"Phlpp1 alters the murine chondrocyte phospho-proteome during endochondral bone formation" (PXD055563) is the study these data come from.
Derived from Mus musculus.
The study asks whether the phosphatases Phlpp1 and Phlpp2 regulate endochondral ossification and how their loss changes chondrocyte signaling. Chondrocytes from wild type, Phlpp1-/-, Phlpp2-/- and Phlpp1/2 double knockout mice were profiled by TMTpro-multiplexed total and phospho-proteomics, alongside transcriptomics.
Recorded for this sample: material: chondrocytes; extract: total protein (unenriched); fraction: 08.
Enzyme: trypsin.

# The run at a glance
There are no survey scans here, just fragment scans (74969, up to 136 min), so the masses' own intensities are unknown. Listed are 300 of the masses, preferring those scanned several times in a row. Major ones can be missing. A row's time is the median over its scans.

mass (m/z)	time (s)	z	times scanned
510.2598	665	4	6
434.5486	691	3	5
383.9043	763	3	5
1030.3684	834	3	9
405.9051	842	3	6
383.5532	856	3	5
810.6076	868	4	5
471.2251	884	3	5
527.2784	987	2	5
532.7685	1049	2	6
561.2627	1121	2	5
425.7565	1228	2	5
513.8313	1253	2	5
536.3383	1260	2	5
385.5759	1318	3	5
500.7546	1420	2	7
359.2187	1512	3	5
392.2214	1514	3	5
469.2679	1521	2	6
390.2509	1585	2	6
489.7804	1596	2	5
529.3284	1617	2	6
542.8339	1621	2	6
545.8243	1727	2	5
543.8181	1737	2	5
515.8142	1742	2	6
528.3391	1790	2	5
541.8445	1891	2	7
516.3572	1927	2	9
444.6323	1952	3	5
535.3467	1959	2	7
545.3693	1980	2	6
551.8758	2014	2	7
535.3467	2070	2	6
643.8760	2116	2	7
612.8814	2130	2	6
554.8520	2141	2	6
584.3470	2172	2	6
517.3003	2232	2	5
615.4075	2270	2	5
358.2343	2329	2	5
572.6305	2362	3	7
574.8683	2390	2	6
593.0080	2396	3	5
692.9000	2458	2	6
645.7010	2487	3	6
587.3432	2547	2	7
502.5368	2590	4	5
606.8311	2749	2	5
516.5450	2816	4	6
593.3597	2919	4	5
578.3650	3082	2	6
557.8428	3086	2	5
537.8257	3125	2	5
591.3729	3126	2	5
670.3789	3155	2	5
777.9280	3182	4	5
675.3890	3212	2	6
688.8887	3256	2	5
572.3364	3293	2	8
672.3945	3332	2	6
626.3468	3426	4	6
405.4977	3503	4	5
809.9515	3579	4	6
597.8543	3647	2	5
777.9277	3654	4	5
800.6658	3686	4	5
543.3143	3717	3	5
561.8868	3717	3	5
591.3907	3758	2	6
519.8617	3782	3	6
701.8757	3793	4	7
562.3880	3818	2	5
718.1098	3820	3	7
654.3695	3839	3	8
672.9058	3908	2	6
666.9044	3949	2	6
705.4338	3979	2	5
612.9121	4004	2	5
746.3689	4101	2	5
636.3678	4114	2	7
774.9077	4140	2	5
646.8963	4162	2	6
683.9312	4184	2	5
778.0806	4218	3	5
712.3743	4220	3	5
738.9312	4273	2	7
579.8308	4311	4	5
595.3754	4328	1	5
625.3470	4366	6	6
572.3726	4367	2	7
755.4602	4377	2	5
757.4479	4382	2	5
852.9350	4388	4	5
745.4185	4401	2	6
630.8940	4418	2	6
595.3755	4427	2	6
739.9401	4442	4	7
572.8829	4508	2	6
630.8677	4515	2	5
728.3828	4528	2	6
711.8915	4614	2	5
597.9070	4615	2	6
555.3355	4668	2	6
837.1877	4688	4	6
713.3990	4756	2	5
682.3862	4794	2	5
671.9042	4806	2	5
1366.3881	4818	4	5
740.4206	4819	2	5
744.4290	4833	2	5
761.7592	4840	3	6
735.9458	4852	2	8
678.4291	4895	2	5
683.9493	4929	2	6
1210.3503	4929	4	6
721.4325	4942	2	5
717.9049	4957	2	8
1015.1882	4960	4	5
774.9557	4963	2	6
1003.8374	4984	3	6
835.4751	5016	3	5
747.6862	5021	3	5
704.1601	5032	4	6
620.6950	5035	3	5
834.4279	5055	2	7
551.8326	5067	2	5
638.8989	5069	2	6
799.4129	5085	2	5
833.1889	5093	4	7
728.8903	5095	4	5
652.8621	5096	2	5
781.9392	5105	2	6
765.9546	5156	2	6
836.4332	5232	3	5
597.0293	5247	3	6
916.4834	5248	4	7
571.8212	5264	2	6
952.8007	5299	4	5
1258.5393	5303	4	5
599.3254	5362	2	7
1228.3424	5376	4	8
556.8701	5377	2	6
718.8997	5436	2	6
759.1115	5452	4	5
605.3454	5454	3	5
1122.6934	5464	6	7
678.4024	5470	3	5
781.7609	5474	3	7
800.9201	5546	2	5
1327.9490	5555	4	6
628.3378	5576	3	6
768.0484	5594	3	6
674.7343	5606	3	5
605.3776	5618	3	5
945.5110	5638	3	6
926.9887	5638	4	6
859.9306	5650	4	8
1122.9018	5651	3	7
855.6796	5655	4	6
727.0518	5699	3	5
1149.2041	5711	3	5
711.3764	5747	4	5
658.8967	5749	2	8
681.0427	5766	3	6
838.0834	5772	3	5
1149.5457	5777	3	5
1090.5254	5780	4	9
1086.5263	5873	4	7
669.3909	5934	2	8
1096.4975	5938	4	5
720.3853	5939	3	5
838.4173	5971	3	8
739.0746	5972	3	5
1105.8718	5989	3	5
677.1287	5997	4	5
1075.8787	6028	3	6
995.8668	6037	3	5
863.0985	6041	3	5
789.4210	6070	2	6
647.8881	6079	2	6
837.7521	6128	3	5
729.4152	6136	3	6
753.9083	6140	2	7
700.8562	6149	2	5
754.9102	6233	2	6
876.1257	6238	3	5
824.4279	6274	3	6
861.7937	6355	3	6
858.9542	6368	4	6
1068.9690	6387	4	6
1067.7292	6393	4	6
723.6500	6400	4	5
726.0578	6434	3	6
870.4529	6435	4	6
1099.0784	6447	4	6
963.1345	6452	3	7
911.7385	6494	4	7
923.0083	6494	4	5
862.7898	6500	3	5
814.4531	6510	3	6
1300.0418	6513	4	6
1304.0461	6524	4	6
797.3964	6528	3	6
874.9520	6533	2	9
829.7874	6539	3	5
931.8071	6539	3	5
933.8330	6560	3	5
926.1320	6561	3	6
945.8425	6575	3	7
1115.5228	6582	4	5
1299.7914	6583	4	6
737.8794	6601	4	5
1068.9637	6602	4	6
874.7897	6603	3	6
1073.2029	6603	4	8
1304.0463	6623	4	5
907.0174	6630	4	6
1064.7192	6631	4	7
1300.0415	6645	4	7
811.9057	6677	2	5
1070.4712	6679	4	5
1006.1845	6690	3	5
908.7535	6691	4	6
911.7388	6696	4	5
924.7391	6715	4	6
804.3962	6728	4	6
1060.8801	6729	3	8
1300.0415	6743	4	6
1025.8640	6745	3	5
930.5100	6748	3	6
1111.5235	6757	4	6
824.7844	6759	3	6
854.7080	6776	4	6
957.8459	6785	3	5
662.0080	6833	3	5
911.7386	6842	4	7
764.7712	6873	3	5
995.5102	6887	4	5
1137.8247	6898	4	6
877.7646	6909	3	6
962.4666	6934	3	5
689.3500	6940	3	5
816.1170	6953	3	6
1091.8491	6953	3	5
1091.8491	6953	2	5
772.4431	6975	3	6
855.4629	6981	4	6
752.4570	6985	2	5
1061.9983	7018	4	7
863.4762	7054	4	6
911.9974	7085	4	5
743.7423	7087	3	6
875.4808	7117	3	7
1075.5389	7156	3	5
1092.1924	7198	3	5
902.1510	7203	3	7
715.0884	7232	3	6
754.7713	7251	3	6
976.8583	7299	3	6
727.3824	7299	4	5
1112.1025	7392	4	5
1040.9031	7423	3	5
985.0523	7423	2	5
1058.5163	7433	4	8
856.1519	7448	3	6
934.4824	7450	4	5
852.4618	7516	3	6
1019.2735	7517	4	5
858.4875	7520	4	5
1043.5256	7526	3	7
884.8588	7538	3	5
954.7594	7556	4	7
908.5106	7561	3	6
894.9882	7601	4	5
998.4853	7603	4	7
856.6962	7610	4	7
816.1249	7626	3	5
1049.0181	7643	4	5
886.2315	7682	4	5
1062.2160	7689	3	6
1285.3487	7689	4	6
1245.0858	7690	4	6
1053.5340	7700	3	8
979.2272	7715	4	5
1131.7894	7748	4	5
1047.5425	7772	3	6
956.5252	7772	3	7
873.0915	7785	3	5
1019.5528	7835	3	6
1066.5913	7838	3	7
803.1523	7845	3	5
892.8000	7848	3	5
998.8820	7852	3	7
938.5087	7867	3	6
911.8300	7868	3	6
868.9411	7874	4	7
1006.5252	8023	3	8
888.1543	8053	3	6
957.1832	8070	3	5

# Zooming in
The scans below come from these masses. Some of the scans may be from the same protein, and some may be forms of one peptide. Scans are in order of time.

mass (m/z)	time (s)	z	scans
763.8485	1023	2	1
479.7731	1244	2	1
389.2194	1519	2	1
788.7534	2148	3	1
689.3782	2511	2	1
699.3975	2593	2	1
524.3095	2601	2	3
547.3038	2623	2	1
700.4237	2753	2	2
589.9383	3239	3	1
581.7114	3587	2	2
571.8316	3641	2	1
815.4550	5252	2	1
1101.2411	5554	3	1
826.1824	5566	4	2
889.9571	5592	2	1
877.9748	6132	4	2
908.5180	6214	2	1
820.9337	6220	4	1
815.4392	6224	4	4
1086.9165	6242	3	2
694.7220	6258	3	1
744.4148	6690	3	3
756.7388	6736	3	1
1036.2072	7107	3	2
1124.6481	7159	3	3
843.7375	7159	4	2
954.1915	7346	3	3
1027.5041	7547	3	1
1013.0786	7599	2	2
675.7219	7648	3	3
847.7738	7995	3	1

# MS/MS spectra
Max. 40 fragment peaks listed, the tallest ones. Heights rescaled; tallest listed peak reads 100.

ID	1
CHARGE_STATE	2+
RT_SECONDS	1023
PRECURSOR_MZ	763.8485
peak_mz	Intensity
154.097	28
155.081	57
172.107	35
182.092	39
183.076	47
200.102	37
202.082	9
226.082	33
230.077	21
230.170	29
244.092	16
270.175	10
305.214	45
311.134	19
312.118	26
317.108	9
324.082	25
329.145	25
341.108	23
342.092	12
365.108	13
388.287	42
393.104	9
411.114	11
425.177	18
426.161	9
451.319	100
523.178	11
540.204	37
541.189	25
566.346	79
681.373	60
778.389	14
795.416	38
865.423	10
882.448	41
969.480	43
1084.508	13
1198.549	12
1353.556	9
ID: QAENDSSNDDK[TMTpro]
Certainty: 0.99
Annotation: 451.319 [y1], 566.346 [y2], 681.373 [y3], 795.416 [y4], 882.448 [y5], 969.480 [y6], 1084.508 [y7], 1198.549 [y8], 200.102 [b2], 329.145 [b3], 778.389 [y4-17], 865.423 [y5-17], 182.092 [b2-18], 183.076 [b2-17], 311.134 [b3-18], 312.118 [b3-17], 425.177 [b4-18], 426.161 [b4-17], 540.204 [b5-18], 541.189 [b5-17], 172.107 [a2], 202.082 [internal SN], 226.082 [internal EN-18], 230.077 [internal ND], 244.092 [internal EN], 317.108 [internal NDS], 305.214 [cleaved tag]

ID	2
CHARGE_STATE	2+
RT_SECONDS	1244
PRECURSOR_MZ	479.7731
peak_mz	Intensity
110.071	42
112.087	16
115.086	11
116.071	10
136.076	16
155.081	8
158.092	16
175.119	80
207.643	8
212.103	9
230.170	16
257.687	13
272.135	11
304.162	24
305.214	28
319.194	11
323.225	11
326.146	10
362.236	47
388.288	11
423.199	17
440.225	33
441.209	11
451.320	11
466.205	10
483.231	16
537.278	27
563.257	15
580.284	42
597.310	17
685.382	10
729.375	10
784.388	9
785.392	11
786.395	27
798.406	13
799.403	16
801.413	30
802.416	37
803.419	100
ID: [TMTpro]-GPPGGNR
Certainty: 0.90
Annotation: 175.119 [y1], 597.310 [y6], 362.236 [b1], 158.092 [y1-17], 272.135 [y2-17], 483.231 [y5-17], 580.284 [y6-17], 212.103 [internal PGG], 326.146 [internal PGGN], 423.199 [internal PPGGN], 112.087 [immonium R-17], 305.214 [cleaved tag]

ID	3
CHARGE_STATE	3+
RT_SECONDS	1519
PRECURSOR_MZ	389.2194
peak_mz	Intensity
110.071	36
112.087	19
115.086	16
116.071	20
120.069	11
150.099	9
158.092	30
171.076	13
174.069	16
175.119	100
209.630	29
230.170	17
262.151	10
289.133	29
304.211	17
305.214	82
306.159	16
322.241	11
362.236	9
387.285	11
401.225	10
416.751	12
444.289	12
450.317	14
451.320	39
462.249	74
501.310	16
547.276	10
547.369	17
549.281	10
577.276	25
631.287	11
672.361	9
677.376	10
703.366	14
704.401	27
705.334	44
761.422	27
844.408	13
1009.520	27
ID: [TMTpro]-RGADGVMR
Certainty: 0.99
Annotation: 175.119 [y1], 306.159 [y2], 462.249 [y4], 577.276 [y5], 705.334 [y7], 704.401 [b4], 761.422 [b5], 158.092 [y1-17], 289.133 [y2-17], 631.287 [y6-17], 501.310 [b2-17], 112.087 [immonium R-17], 305.214 [cleaved tag]

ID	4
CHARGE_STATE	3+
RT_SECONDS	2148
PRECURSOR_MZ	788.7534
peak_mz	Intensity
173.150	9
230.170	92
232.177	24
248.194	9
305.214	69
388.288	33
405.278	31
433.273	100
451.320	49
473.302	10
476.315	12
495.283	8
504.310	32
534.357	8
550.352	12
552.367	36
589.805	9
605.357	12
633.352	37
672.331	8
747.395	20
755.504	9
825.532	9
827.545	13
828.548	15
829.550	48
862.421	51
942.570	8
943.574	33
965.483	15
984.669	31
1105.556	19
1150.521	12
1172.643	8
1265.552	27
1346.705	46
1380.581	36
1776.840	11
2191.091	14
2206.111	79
ID: [TMTpro]-QAENDSSNDDK[TMTpro]TK[TMTpro]
Certainty: 0.99
Annotation: 451.320 [y1], 552.367 [y2], 984.669 [y3], 550.352 [y4^2+], 433.273 [b1], 504.310 [b2], 633.352 [b3], 747.395 [b4], 862.421 [b5], 1150.521 [b8], 1265.552 [b9], 1380.581 [b10], 534.357 [y2-18], 405.278 [a1], 476.315 [a2], 605.357 [a3], 305.214 [cleaved tag]

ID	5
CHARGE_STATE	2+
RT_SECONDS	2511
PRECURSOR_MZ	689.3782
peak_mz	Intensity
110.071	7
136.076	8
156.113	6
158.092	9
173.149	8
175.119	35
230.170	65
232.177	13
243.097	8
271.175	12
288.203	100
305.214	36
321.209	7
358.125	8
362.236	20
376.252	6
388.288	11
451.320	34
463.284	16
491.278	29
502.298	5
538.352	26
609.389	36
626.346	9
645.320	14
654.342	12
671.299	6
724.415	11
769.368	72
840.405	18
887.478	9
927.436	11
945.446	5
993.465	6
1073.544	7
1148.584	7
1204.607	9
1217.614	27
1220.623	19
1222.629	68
ID: [TMTpro]-GEYDASK[TMTpro]
Certainty: 0.99
Annotation: 451.320 [y1], 538.352 [y2], 609.389 [y3], 724.415 [y4], 887.478 [y5], 362.236 [b1], 491.278 [b2], 654.342 [b3], 769.368 [b4], 840.405 [b5], 927.436 [b6], 463.284 [a2], 626.346 [a3], 136.076 [immonium Y], 305.214 [cleaved tag]

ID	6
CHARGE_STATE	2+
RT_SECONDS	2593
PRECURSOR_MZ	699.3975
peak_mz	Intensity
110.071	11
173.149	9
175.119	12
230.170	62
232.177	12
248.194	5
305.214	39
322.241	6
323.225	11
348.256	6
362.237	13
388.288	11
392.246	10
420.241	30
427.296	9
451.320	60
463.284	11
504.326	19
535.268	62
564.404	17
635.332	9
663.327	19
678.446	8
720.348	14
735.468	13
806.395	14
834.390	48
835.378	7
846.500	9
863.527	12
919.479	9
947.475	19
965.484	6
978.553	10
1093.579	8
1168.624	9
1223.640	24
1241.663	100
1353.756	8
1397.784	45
ID: [TMTpro]-DDQGNLK[TMTpro]
Certainty: 0.99
Annotation: 451.320 [y1], 564.404 [y2], 678.446 [y3], 735.468 [y4], 863.527 [y5], 978.553 [y6], 420.241 [b1], 535.268 [b2], 663.327 [b3], 720.348 [b4], 834.390 [b5], 947.475 [b6], 846.500 [y5-17], 392.246 [a1], 635.332 [a3], 806.395 [a5], 919.479 [a6], 1397.784 [precursor], 305.214 [cleaved tag]

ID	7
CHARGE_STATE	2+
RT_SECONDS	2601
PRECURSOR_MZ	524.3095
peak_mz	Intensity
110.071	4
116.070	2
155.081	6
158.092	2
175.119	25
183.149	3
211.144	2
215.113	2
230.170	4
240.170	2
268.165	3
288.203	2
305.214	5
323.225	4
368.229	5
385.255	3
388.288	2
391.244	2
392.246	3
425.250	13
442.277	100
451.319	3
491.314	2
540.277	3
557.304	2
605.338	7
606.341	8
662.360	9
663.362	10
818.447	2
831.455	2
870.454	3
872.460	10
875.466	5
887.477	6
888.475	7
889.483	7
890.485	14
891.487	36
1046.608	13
ID: [TMTpro]-SVDGPIR
Certainty: 0.99
Annotation: 175.119 [y1], 288.203 [y2], 385.255 [y3], 442.277 [y4], 557.304 [y5], 392.246 [b1], 491.314 [b2], 606.341 [b3], 663.362 [b4], 158.092 [y1-17], 368.229 [y3-17], 425.250 [y4-17], 540.277 [y5-17], 155.081 [internal GP], 183.149 [internal PI-28], 211.144 [internal PI], 268.165 [internal GPI], 305.214 [cleaved tag]

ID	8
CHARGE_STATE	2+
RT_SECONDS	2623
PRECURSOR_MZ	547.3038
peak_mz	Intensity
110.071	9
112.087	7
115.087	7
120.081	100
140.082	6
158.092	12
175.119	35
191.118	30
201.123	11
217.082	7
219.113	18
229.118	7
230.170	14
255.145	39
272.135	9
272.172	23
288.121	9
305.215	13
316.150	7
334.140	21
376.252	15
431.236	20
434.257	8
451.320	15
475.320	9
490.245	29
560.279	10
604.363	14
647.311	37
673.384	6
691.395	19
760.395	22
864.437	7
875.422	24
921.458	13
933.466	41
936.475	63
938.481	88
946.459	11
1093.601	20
ID: [TMTpro]-AVESMPR
Certainty: 0.99
Annotation: 175.119 [y1], 272.172 [y2], 490.245 [y4], 376.252 [b1], 475.320 [b2], 604.363 [b3], 691.395 [b4], 158.092 [y1-17], 255.145 [y2-17], 673.384 [b4-18], 1093.601 [precursor], 316.150 [internal VES], 112.087 [immonium R-17], 305.215 [cleaved tag]

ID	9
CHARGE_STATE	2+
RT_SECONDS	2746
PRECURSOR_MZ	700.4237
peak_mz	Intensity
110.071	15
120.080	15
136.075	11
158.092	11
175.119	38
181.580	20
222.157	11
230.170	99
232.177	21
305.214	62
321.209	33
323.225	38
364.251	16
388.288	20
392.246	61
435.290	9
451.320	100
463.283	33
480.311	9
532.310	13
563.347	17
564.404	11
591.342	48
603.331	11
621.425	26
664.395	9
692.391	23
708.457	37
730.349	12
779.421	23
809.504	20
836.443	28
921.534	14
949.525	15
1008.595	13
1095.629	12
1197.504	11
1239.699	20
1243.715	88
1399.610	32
ID: [TMTpro]-SAQTSGLK[TMTpro]
Certainty: 0.99
Annotation: 451.320 [y1], 564.404 [y2], 621.425 [y3], 708.457 [y4], 809.504 [y5], 1008.595 [y7], 392.246 [b1], 463.283 [b2], 591.342 [b3], 692.391 [b4], 779.421 [b5], 836.443 [b6], 949.525 [b7], 364.251 [a1], 435.290 [a2], 563.347 [a3], 664.395 [a4], 921.534 [a7], 305.214 [cleaved tag]

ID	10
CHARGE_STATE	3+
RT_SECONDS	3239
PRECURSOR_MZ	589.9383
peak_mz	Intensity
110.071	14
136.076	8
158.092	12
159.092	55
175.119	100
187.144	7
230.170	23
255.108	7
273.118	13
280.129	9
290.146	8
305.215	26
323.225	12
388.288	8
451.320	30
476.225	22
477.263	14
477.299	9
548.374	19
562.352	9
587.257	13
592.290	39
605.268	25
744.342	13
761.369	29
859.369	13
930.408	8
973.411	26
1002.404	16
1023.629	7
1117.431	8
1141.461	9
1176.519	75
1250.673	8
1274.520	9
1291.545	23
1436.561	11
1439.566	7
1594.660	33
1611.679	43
ID: [TMTpro]-GDDWNDREWDR
Certainty: 0.99
Annotation: 175.119 [y1], 290.146 [y2], 476.225 [y3], 605.268 [y4], 761.369 [y5], 1176.519 [y8], 1291.545 [y9], 477.263 [b2], 592.290 [b3], 158.092 [y1-17], 273.118 [y2-17], 587.257 [y4-18], 744.342 [y5-17], 859.369 [y6-17], 973.411 [y7-17], 1274.520 [y9-17], 159.092 [immonium W], 305.215 [cleaved tag]

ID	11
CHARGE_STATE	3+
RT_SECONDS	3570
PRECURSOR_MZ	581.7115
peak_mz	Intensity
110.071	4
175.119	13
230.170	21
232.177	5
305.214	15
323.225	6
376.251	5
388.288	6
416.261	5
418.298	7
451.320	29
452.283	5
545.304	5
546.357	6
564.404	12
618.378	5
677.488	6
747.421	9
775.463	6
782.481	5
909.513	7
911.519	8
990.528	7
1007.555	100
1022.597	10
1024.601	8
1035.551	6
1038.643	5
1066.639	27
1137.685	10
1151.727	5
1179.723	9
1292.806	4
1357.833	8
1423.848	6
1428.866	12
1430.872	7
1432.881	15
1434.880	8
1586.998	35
ID: [TMTpro]-K[TMTpro]EAEIIK[TMTpro]
Certainty: 0.45
Other possibilities: [TMTpro]-EK[TMTpro]EAILK[TMTpro] (prob. 0.20); [TMTpro]-IAEEK[TMTpro]IK[TMTpro] (prob. 0.15)
Another sequence also explains some of the peaks.
Annotation for the first candidate: 451.320 [y1], 564.404 [y2], 677.488 [y3], 1066.639 [b4], 1179.723 [b5], 1292.806 [b6], 1038.643 [a4], 1151.727 [a5], 305.214 [cleaved tag]

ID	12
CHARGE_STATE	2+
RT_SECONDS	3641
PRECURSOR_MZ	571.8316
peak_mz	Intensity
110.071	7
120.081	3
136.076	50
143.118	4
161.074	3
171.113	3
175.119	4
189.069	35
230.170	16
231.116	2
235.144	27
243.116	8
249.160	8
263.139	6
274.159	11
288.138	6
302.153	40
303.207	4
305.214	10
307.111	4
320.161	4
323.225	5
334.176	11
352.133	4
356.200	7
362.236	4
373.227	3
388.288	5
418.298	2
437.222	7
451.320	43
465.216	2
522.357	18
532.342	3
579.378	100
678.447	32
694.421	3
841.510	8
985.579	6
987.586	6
ID: MGIYVGAK[TMTpro]
Certainty: 0.99
Annotation: 451.320 [y1], 522.357 [y2], 579.378 [y3], 678.447 [y4], 841.510 [y5], 189.069 [b2], 302.153 [b3], 465.216 [b4], 161.074 [a2], 274.159 [a3], 437.222 [a4], 143.118 [internal GI-28], 171.113 [internal GI], 235.144 [internal YV-28], 263.139 [internal YV], 320.161 [internal YVG], 334.176 [internal GIY], 136.076 [immonium Y], 305.214 [cleaved tag]

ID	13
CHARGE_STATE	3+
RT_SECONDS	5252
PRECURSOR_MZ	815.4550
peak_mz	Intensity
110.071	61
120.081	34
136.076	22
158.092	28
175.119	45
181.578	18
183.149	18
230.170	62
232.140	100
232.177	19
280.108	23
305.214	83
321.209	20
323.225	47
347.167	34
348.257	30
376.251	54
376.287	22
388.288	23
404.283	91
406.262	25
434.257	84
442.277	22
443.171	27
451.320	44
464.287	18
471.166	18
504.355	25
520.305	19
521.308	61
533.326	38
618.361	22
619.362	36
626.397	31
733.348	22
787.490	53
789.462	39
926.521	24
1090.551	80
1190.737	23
ID: none found

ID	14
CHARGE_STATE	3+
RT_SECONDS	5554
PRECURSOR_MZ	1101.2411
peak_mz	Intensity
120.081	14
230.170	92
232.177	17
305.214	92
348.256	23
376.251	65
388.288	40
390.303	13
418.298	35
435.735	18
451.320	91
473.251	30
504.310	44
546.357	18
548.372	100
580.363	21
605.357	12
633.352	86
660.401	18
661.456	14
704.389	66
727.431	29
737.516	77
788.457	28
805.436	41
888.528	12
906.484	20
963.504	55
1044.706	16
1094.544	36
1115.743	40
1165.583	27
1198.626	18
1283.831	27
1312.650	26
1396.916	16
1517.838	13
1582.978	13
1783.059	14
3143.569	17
ID: [TMTpro]-AQEATTGMAFEETIDENK[TMTpro]FEK[TMTpro]
Certainty: 0.99
Annotation: 451.320 [y1], 580.363 [y2], 727.431 [y3], 1517.838 [y7], 1198.626 [y15^2+], 376.251 [b1], 504.310 [b2], 633.352 [b3], 704.389 [b4], 805.436 [b5], 906.484 [b6], 963.504 [b7], 1094.544 [b8], 1165.583 [b9], 1312.650 [b10], 348.256 [a1], 605.357 [a3], 120.081 [immonium F], 305.214 [cleaved tag]

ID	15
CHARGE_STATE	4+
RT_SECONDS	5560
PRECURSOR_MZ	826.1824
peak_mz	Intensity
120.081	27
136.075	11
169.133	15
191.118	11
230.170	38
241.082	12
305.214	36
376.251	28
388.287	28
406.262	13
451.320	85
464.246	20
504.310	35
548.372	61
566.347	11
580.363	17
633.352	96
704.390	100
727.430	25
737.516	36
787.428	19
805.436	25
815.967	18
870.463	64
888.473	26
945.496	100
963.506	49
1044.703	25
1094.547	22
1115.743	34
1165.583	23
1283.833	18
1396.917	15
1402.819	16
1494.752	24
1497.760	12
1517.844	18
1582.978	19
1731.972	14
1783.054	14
The same neutral mass as scan 14, in a different charge state and at about the same time. The peaks in common include scan 14's b5, b7, b8, b9, y1, y2, y3 and y7.
ID: [TMTpro]-AQEATTGMAFEETIDENK[TMTpro]FEK[TMTpro]
Certainty: 0.99
Annotation: 451.320 [y1], 580.363 [y2], 727.430 [y3], 1402.819 [y6], 1517.844 [y7], 815.967 [y8^2+], 1731.972 [y9], 376.251 [b1], 504.310 [b2], 633.352 [b3], 704.390 [b4], 805.436 [b5], 963.506 [b7], 1094.547 [b8], 1165.583 [b9], 787.428 [b5-18], 888.473 [b6-18], 945.496 [b7-18], 120.081 [immonium F], 305.214 [cleaved tag]
Another precursor seems to contribute: [TMTpro]-K[TMTpro]PPLAPALGEAEATGPVETSDLPK[TMTpro], 4+, precursor 825.98. Ions: 548.372 [y2], 1044.703 [b4], 1115.743 [b5], 1283.833 [b7], 1396.917 [b8], 1582.978 [b10], 1783.054 [b12]

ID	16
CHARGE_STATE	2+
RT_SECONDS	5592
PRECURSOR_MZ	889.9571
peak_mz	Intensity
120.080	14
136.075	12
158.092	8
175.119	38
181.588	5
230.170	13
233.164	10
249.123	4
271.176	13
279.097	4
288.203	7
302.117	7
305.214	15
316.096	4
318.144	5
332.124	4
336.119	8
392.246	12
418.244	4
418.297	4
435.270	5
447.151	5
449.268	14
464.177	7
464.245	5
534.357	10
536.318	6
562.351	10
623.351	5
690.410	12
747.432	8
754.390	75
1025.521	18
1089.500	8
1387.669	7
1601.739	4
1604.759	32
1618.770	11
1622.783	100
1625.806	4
ID: [TMTpro]-SGLQGYDMSTFIR
Certainty: 0.99
Annotation: 175.119 [y1], 288.203 [y2], 435.270 [y3], 536.318 [y4], 623.351 [y5], 754.390 [y6], 1089.500 [y9], 1387.669 [y12], 392.246 [b1], 449.268 [b2], 562.351 [b3], 690.410 [b4], 747.432 [b5], 1025.521 [b7], 158.092 [y1-17], 271.176 [y2-17], 418.244 [y3-17], 534.357 [a3], 249.123 [internal TF], 279.097 [internal YD], 336.119 [internal GYD], 464.177 [internal QGYD], 120.080 [immonium F], 136.075 [immonium Y], 305.214 [cleaved tag]

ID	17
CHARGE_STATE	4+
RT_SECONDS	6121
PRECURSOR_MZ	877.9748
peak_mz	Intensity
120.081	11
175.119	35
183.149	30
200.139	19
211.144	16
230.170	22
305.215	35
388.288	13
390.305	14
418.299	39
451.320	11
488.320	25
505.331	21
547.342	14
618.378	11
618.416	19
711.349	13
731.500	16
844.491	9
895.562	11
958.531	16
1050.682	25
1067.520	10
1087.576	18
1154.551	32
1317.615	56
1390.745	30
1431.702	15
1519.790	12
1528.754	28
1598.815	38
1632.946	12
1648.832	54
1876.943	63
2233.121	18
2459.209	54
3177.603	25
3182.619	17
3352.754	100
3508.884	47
ID: [TMTpro]-LEAK[TMTpro]PELQDLDEEFRENNIEIVTR
Certainty: 0.99
Annotation: 175.119 [y1], 488.320 [y4], 844.491 [y7], 958.531 [y8], 1087.576 [y9], 1390.745 [y11], 1519.790 [y12], 1648.832 [y13], 1876.943 [y15], 2233.121 [y18], 2459.209 [y20], 418.299 [b1], 547.342 [b2], 618.378 [b3], 1050.682 [b4], 1632.946 [b9], 390.305 [a1], 3508.884 [precursor], 120.081 [immonium F], 305.215 [cleaved tag]

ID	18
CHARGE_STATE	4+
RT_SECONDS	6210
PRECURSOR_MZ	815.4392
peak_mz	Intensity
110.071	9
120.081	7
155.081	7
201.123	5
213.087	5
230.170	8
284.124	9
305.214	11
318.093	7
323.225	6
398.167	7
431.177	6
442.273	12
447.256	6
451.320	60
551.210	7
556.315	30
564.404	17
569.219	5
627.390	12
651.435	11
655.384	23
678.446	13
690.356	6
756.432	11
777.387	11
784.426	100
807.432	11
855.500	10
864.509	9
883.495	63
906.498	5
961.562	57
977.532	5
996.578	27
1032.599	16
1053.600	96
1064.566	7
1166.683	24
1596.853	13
ID: [TMTpro]-HNVEVLGILSDDVETDSVAPGENLK[TMTpro]
Certainty: 0.99
Annotation: 451.320 [y1], 564.404 [y2], 678.446 [y3], 864.509 [y5], 961.562 [y6], 1032.599 [y7], 442.273 [b1], 556.315 [b2], 655.384 [b3], 784.426 [b4], 883.495 [b5], 996.578 [b6], 1053.600 [b7], 1166.683 [b8], 1596.853 [b12], 627.390 [a3], 756.432 [a4], 855.500 [a5], 155.081 [internal PG], 201.123 [internal LS], 284.124 [internal PGE], 318.093 [internal SDD], 398.167 [internal PGEN], 431.177 [internal LSDD], 110.071 [immonium H], 305.214 [cleaved tag]

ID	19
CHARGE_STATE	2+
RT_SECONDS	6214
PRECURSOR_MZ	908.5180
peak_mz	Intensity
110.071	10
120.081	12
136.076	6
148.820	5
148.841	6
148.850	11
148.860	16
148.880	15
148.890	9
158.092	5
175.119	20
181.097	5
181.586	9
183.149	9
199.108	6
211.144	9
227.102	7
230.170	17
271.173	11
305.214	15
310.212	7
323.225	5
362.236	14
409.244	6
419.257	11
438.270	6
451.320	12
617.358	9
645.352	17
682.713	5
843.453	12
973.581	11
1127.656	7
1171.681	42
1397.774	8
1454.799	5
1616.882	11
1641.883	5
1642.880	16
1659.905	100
ID: [TMTpro]-GGPEPTPLVQTFLR
Certainty: 0.90
Annotation: 175.119 [y1], 973.581 [y8], 1171.681 [y10], 1397.774 [y12], 1454.799 [y13], 362.236 [b1], 419.257 [b2], 645.352 [b4], 843.453 [b6], 158.092 [y1-17], 271.173 [y2-17], 617.358 [a4], 310.212 [internal PLV], 409.244 [internal PTPL], 438.270 [internal PLVQ], 120.081 [immonium F], 305.214 [cleaved tag]

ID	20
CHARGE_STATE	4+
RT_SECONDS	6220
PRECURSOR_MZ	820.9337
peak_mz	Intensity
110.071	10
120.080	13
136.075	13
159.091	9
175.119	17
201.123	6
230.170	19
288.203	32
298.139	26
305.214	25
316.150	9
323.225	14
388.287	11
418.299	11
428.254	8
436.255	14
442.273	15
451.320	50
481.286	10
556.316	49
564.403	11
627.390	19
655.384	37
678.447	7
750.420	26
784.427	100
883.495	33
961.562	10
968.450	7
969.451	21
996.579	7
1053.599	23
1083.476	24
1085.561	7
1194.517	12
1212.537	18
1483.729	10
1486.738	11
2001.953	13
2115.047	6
Against scan 18, the neutral mass is about 21.98 Da heavier. The peaks in common include that scan's b4, b5, b6, b7, y1, y2, y3 and y6.
ID: [TMTpro]-HNVEVLGILSDDVETDSVAPGENLK[TMTpro], carrying a sodium ion in place of a proton (+21.982 Da) at an undetermined site
Certainty: 0.90
Annotation: 451.320 [y1], 564.403 [y2], 678.447 [y3], 961.562 [y6], 481.286 [y6^2+], 2001.953 [y16], 2115.047 [y17], 442.273 [b1], 556.316 [b2], 655.384 [b3], 784.427 [b4], 883.495 [b5], 996.579 [b6], 1053.599 [b7], 627.390 [a3], 201.123 [internal LS], 298.139 [internal LSD-18], 316.150 [internal LSD], 110.071 [immonium H], 305.214 [cleaved tag]

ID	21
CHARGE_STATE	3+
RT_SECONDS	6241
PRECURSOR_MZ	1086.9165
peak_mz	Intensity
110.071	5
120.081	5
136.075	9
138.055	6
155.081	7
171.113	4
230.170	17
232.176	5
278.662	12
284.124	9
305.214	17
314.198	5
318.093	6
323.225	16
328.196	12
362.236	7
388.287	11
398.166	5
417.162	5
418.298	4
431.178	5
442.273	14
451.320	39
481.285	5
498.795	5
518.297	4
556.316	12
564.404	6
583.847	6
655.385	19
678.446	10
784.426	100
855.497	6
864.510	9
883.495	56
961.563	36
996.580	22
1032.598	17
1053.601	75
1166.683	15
Same neutral mass as scan 18, in a different charge state. Shared peaks include scan 18's b7, b8, y1, y2, y3, y5, y6 and y7.
ID: [TMTpro]-HNVEVLGILSDDVETDSVAPGENLK[TMTpro]
Certainty: 0.99
Annotation: 451.320 [y1], 564.404 [y2], 678.446 [y3], 864.510 [y5], 961.563 [y6], 481.285 [y6^2+], 1032.598 [y7], 442.273 [b1], 556.316 [b2], 278.662 [b2^2+], 655.385 [b3], 328.196 [b3^2+], 784.426 [b4], 883.495 [b5], 996.580 [b6], 498.795 [b6^2+], 1053.601 [b7], 1166.683 [b8], 583.847 [b8^2+], 518.297 [b7-18^2+], 855.497 [a5], 155.081 [internal PG], 171.113 [internal LG], 284.124 [internal PGE], 318.093 [internal SDD], 398.166 [internal PGEN], 417.162 [internal SDDV], 431.178 [internal LSDD], 110.071 [immonium H], 305.214 [cleaved tag]

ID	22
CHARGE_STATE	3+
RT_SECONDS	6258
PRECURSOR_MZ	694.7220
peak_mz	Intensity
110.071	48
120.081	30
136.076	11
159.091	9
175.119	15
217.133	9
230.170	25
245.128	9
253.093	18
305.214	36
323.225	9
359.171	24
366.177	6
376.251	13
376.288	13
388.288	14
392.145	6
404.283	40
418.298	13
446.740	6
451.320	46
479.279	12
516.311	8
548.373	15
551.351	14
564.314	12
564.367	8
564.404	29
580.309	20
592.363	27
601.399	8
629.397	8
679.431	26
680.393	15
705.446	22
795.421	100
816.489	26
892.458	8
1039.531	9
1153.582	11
ID: [TMTpro]-VFEDPFNIHDLK[TMTpro]
Certainty: 0.99
Annotation: 451.320 [y1], 564.404 [y2], 679.431 [y3], 816.489 [y4], 404.283 [b1], 551.351 [b2], 680.393 [b3], 795.421 [b4], 1153.582 [b7], 376.288 [a1], 217.133 [internal PF-28], 245.128 [internal PF], 253.093 [internal HD], 359.171 [internal PFN], 366.177 [internal IHD], 392.145 [internal FED], 110.071 [immonium H], 120.081 [immonium F], 305.214 [cleaved tag]

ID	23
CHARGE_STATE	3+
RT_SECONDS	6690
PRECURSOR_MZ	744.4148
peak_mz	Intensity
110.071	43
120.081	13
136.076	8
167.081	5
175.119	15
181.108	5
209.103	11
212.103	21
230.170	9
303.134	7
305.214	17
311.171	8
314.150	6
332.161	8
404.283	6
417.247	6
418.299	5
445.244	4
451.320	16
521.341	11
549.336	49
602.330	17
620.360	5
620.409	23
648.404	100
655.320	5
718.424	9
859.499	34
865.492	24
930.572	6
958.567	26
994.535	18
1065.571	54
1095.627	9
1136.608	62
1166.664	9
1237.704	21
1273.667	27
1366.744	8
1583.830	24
ID: [TMTpro]-PFVPNVHAAEFVPSFLR
Certainty: 0.99
Annotation: 175.119 [y1], 718.424 [y6], 865.492 [y7], 994.535 [y8], 1065.571 [y9], 1136.608 [y10], 1273.667 [y11], 1583.830 [y14], 549.336 [b2], 648.404 [b3], 859.499 [b5], 958.567 [b6], 1095.627 [b7], 1166.664 [b8], 1237.704 [b9], 1366.744 [b10], 602.330 [y5-17], 521.341 [a2], 620.409 [a3], 930.572 [a6], 181.108 [internal HA-28], 209.103 [internal HA], 212.103 [internal PN], 311.171 [internal VPN], 314.150 [internal PSF-18], 332.161 [internal PSF], 445.244 [internal PSFL], 110.071 [immonium H], 120.081 [immonium F], 305.214 [cleaved tag]

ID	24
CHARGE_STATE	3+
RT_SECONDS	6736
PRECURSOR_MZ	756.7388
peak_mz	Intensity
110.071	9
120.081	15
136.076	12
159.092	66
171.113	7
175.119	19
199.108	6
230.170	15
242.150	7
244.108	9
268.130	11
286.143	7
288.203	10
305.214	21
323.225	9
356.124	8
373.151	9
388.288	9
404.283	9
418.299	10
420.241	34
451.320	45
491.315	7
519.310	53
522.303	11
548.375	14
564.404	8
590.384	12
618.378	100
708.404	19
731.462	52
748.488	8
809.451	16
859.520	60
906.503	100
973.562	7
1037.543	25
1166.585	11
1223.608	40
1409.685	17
ID: [TMTpro]-DVVLQWGEMPTSVAYIR
Certainty: 0.99
Annotation: 175.119 [y1], 288.203 [y2], 522.303 [y4], 708.404 [y6], 809.451 [y7], 906.503 [y8], 1037.543 [y9], 1166.585 [y10], 1223.608 [y11], 1409.685 [y12], 420.241 [b1], 519.310 [b2], 618.378 [b3], 731.462 [b4], 859.520 [b5], 491.315 [a2], 590.384 [a3], 171.113 [internal VA], 199.108 [internal PT], 242.150 [internal LQ], 244.108 [internal WG], 373.151 [internal WGE], 136.076 [immonium Y], 159.092 [immonium W], 305.214 [cleaved tag]

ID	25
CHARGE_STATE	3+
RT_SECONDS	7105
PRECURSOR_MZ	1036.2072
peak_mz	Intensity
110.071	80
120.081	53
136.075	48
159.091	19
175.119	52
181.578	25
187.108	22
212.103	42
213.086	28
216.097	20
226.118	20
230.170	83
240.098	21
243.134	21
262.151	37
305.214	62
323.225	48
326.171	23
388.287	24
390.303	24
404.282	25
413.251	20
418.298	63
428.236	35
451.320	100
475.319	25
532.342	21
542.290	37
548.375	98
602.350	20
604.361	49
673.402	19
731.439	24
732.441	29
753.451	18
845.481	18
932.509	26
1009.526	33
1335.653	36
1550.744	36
ID: [TMTpro]-INQANSPDLLSVSQYYSGELVSYVR
Certainty: 0.90
Annotation: 175.119 [y1], 1009.526 [y9], 1335.653 [y11], 1550.744 [y13], 418.298 [b1], 532.342 [b2], 731.439 [b4], 845.481 [b5], 932.509 [b6], 390.303 [a1], 326.171 [internal PDL], 136.075 [immonium Y], 305.214 [cleaved tag]

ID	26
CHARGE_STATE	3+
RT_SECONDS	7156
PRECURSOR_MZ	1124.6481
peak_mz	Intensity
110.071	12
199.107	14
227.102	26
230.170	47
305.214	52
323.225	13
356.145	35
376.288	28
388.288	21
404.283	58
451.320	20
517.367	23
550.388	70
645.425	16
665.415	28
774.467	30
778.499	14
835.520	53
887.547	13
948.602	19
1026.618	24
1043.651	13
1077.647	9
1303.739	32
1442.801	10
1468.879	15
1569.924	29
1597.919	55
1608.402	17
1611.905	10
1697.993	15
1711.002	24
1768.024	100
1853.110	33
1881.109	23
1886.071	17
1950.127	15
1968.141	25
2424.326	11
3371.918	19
ID: [TMTpro]-VIQELRPTLNELGISTPEELGLDK[TMTpro]V
Certainty: 0.99
Annotation: 550.388 [y2], 665.415 [y3], 778.499 [y4], 835.520 [y5], 948.602 [y6], 1077.647 [y7], 1303.739 [y9], 404.283 [b1], 517.367 [b2], 645.425 [b3], 774.467 [b4], 887.547 [b5], 1043.651 [b6], 1468.879 [b10], 1597.919 [b11], 1711.002 [b12], 1768.024 [b13], 1881.109 [b14], 1968.141 [b15], 2424.326 [b19], 1026.618 [b6-17], 1950.127 [b15-18], 376.288 [a1], 1569.924 [a11], 1853.110 [a14], 3371.918 [precursor], 199.107 [internal PT], 227.102 [internal PE], 356.145 [internal PEE], 305.214 [cleaved tag]

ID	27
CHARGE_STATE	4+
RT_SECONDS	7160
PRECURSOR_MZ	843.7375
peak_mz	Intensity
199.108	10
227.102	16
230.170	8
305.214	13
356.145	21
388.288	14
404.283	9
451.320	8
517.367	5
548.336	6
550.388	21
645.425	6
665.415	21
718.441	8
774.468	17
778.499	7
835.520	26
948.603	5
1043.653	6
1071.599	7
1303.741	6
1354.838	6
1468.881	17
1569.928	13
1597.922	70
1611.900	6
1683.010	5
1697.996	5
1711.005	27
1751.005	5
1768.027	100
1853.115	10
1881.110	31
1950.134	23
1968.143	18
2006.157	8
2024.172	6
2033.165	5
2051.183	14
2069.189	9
The same neutral mass as scan 26, in a different charge state and at about the same time. Recurring here: that scan's b14, b15, y2, y3, y4, y5, y6 and y9.
ID: [TMTpro]-VIQELRPTLNELGISTPEELGLDK[TMTpro]V
Certainty: 0.99
Annotation: 550.388 [y2], 665.415 [y3], 778.499 [y4], 835.520 [y5], 948.603 [y6], 1303.741 [y9], 404.283 [b1], 517.367 [b2], 645.425 [b3], 774.468 [b4], 1043.653 [b6], 1354.838 [b9], 1468.881 [b10], 1597.922 [b11], 1711.005 [b12], 1768.027 [b13], 1881.110 [b14], 1968.143 [b15], 2069.189 [b16], 1751.005 [b13-17], 1950.134 [b15-18], 2051.183 [b16-18], 1569.928 [a11], 1683.010 [a12], 1853.115 [a14], 199.108 [internal PT], 227.102 [internal PE], 356.145 [internal PEE], 548.336 [internal DK[TMTpro]], 718.441 [internal GLDK[TMTpro]], 305.214 [cleaved tag]

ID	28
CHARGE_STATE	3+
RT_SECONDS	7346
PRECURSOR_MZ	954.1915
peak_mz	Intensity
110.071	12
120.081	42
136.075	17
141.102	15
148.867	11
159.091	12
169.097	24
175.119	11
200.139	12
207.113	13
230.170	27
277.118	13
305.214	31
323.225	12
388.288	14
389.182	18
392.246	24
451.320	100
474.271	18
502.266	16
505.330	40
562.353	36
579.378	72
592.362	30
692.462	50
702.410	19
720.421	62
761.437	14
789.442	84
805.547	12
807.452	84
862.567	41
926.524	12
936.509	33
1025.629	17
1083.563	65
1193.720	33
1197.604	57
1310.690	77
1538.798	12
ID: [TMTpro]-SLSQSFENLLDEPAYGLIQK[TMTpro]
Certainty: 0.99
Annotation: 451.320 [y1], 579.378 [y2], 692.462 [y3], 805.547 [y4], 862.567 [y5], 1025.629 [y6], 1193.720 [y8], 392.246 [b1], 505.330 [b2], 592.362 [b3], 720.421 [b4], 807.452 [b5], 1083.563 [b7], 1197.604 [b8], 1310.690 [b9], 1538.798 [b11], 562.353 [y2-17], 702.410 [b4-18], 789.442 [b5-18], 936.509 [b6-18], 141.102 [internal PA-28], 169.097 [internal PA], 277.118 [internal FE], 389.182 [internal PAYG], 502.266 [internal PAYGL], 120.081 [immonium F], 136.075 [immonium Y], 305.214 [cleaved tag]

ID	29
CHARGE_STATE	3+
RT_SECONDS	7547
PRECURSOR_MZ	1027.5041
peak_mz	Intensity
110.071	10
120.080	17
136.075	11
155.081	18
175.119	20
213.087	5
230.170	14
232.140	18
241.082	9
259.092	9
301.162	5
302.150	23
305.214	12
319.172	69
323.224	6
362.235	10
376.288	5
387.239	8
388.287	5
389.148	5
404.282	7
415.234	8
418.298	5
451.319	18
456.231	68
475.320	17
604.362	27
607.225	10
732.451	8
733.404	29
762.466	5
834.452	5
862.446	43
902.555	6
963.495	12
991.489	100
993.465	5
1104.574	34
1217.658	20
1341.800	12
ID: [TMTpro]-GIEEEEILPGFILC[Carbamidomethyl]DLNNLC[Trioxidation]HSGR
Certainty: 0.90
Annotation: 175.119 [y1], 232.140 [y2], 319.172 [y3], 456.231 [y4], 607.225 [y5], 362.235 [b1], 475.320 [b2], 604.362 [b3], 733.404 [b4], 862.446 [b5], 991.489 [b6], 1104.574 [b7], 1217.658 [b8], 301.162 [y3-18], 834.452 [a5], 963.495 [a6], 155.081 [internal PG], 241.082 [internal EE-18], 259.092 [internal EE], 302.150 [internal PGF], 389.148 [internal LC[Carbamidomethyl]D], 415.234 [internal LPGF], 110.071 [immonium H], 120.080 [immonium F], 305.214 [cleaved tag]

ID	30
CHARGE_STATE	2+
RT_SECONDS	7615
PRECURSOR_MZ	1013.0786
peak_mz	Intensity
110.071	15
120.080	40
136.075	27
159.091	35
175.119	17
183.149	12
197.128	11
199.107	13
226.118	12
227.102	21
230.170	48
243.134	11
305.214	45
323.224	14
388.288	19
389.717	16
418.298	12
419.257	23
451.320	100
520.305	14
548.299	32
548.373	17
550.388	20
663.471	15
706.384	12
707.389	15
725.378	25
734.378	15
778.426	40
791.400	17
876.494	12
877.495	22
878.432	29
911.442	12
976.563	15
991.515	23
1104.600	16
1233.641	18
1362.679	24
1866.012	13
ID: [TMTpro]-NEWGSLLEELVK[TMTpro]
Certainty: 0.99
Annotation: 451.320 [y1], 550.388 [y2], 663.471 [y3], 419.257 [b1], 548.299 [b2], 734.378 [b3], 791.400 [b4], 878.432 [b5], 991.515 [b6], 1104.600 [b7], 1233.641 [b8], 1362.679 [b9], 520.305 [a2], 706.384 [a3], 243.134 [internal LE], 159.091 [immonium W], 305.214 [cleaved tag]

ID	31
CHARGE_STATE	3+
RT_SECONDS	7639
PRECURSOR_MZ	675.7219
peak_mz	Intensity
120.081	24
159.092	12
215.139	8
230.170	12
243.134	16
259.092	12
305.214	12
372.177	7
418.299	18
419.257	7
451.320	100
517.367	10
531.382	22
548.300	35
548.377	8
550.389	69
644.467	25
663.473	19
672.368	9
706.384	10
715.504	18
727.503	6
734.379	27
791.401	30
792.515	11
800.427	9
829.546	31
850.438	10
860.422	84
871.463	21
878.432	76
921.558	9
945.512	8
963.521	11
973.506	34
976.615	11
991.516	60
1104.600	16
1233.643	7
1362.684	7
The same neutral mass as scan 30, at another charge and at about the same time. Shared peaks include that scan's b5, b6, b7, b8, b9, y1, y2 and y3.
ID: [TMTpro]-NEWGSLLEELVK[TMTpro]
Certainty: 0.99
Annotation: 451.320 [y1], 550.389 [y2], 663.473 [y3], 792.515 [y4], 921.558 [y5], 419.257 [b1], 548.300 [b2], 734.379 [b3], 791.401 [b4], 878.432 [b5], 991.516 [b6], 1104.600 [b7], 1233.643 [b8], 1362.684 [b9], 860.422 [b5-18], 973.506 [b6-18], 706.384 [a3], 850.438 [a5], 963.521 [a6], 215.139 [internal LE-28], 243.134 [internal LE], 259.092 [internal EE], 372.177 [internal LEE], 159.092 [immonium W], 305.214 [cleaved tag]

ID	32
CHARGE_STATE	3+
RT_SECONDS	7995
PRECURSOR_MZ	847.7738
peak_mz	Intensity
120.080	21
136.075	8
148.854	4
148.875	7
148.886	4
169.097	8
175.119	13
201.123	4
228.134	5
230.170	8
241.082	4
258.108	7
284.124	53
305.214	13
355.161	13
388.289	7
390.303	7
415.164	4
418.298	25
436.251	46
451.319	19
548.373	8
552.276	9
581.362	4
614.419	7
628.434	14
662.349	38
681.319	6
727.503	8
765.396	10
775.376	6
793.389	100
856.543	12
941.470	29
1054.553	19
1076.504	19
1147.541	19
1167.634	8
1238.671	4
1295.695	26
ID: [TMTpro]-MPEMPADAVGALLFLEDYVR
Certainty: 0.99
Annotation: 175.119 [y1], 552.276 [y4], 681.319 [y5], 941.470 [y7], 1054.553 [y8], 1167.634 [y9], 1238.671 [y10], 1295.695 [y11], 436.251 [b1], 662.349 [b3], 793.389 [b4], 1076.504 [b7], 1147.541 [b8], 775.376 [b4-18], 765.396 [a4], 169.097 [internal PA], 228.134 [internal AVG], 258.108 [internal ADA], 284.124 [internal PAD], 355.161 [internal PADA], 415.164 [internal MPAD], 120.080 [immonium F], 136.075 [immonium Y], 305.214 [cleaved tag]

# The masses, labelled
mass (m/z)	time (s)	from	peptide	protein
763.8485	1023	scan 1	QAENDSSNDDK[TMTpro]	Srrt
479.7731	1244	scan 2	[TMTpro]-GPPGGNR	Hnrnpul1
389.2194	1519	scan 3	[TMTpro]-RGADGVMR	Picalm
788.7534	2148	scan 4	[TMTpro]-QAENDSSNDDK[TMTpro]TK[TMTpro]	Srrt
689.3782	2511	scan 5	[TMTpro]-GEYDASK[TMTpro]	Htatsf1
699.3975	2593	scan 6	[TMTpro]-DDQGNLK[TMTpro]	Htatsf1
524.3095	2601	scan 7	[TMTpro]-SVDGPIR	Gspt1
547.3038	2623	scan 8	[TMTpro]-AVESMPR	Hectd1
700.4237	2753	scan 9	[TMTpro]-SAQTSGLK[TMTpro]	Ggcx
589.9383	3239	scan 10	[TMTpro]-GDDWNDREWDR	Srrt
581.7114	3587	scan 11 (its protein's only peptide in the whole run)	[TMTpro]-K[TMTpro]EAEIIK[TMTpro] (only a guess)	Rnf20 (or a close relative), if the peptide is right (rests on one peptide)
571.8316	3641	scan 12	MGIYVGAK[TMTpro]	Pfkl
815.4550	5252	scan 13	unassigned	-
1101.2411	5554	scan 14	[TMTpro]-AQEATTGMAFEETIDENK[TMTpro]FEK[TMTpro]	Htatsf1
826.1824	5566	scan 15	[TMTpro]-AQEATTGMAFEETIDENK[TMTpro]FEK[TMTpro]	Htatsf1
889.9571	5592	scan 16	[TMTpro]-SGLQGYDMSTFIR	Picalm
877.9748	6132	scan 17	[TMTpro]-LEAK[TMTpro]PELQDLDEEFRENNIEIVTR	Washc5
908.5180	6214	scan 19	[TMTpro]-GGPEPTPLVQTFLR	Ggcx
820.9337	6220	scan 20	[TMTpro]-HNVEVLGILSDDVETDSVAPGENLK[TMTpro] plus a sodium ion in place of a proton (+21.982 Da), site not determined	Gspt1
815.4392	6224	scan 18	[TMTpro]-HNVEVLGILSDDVETDSVAPGENLK[TMTpro]	Gspt1
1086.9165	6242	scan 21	[TMTpro]-HNVEVLGILSDDVETDSVAPGENLK[TMTpro]	Gspt1
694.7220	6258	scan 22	[TMTpro]-VFEDPFNIHDLK[TMTpro]	Pfkl
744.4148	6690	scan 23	[TMTpro]-PFVPNVHAAEFVPSFLR	Gspt1
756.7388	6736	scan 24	[TMTpro]-DVVLQWGEMPTSVAYIR	Map4k4
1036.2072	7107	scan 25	[TMTpro]-INQANSPDLLSVSQYYSGELVSYVR	Washc5
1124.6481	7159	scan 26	[TMTpro]-VIQELRPTLNELGISTPEELGLDK[TMTpro]V	Cox5a
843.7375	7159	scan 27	[TMTpro]-VIQELRPTLNELGISTPEELGLDK[TMTpro]V	Cox5a
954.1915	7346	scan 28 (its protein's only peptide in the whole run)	[TMTpro]-SLSQSFENLLDEPAYGLIQK[TMTpro]	Tbc1d15 (rests on one peptide)
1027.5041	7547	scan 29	[TMTpro]-GIEEEEILPGFILC[Carbamidomethyl]DLNNLC[Trioxidation]HSGR	Gspt1
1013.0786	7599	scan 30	[TMTpro]-NEWGSLLEELVK[TMTpro]	Pfkl
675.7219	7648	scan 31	[TMTpro]-NEWGSLLEELVK[TMTpro]	Pfkl
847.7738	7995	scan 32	[TMTpro]-MPEMPADAVGALLFLEDYVR	Washc5

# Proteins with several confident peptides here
- Scans 1, 4 and 10: 3 peptides of Serrate RNA effector molecule homolog (Srrt, Q99MR6). These scans cover residues 35-45 and 314-326 of its 875 residues.
- Scans 3 and 16: 2 peptides of Phosphatidylinositol-binding clathrin assembly protein (Picalm, Q7M6Y3). These scans cover residues 113-125 and 150-157 of its 660 residues.
- Scans 5, 6, 14 and 15: 3 peptides of 17S U2 SnRNP complex component HTATSF1 (Htatsf1, Q8BGC0). These scans cover residues 176-182, 223-229 and 414-434 of its 757 residues.
- Scans 7, 18, 20, 21, 23 and 29: 4 peptides of Eukaryotic peptide chain release factor GTP-binding subunit ERF3A (Gspt1, Q8R050). These scans cover residues 75-91, 434-440, 476-500 and 505-528 of its 636 residues.
- Scans 9 and 19: 2 peptides of Vitamin K-dependent gamma-carboxylase (Ggcx, Q9QYC7). These scans cover residues 22-29 and 648-661 of its 757 residues.
- Scans 12, 22, 30 and 31: 3 peptides of ATP-dependent 6-phosphofructokinase, liver type (Pfkl, P12382). These scans cover residues 40-47, 130-141 and 594-605 of its 780 residues.
- Scans 17, 25 and 32: 3 peptides of WASH complex subunit 5 (Washc5, Q8C2E7). These scans cover residues 71-94, 600-624 and 1115-1134 of its 1159 residues.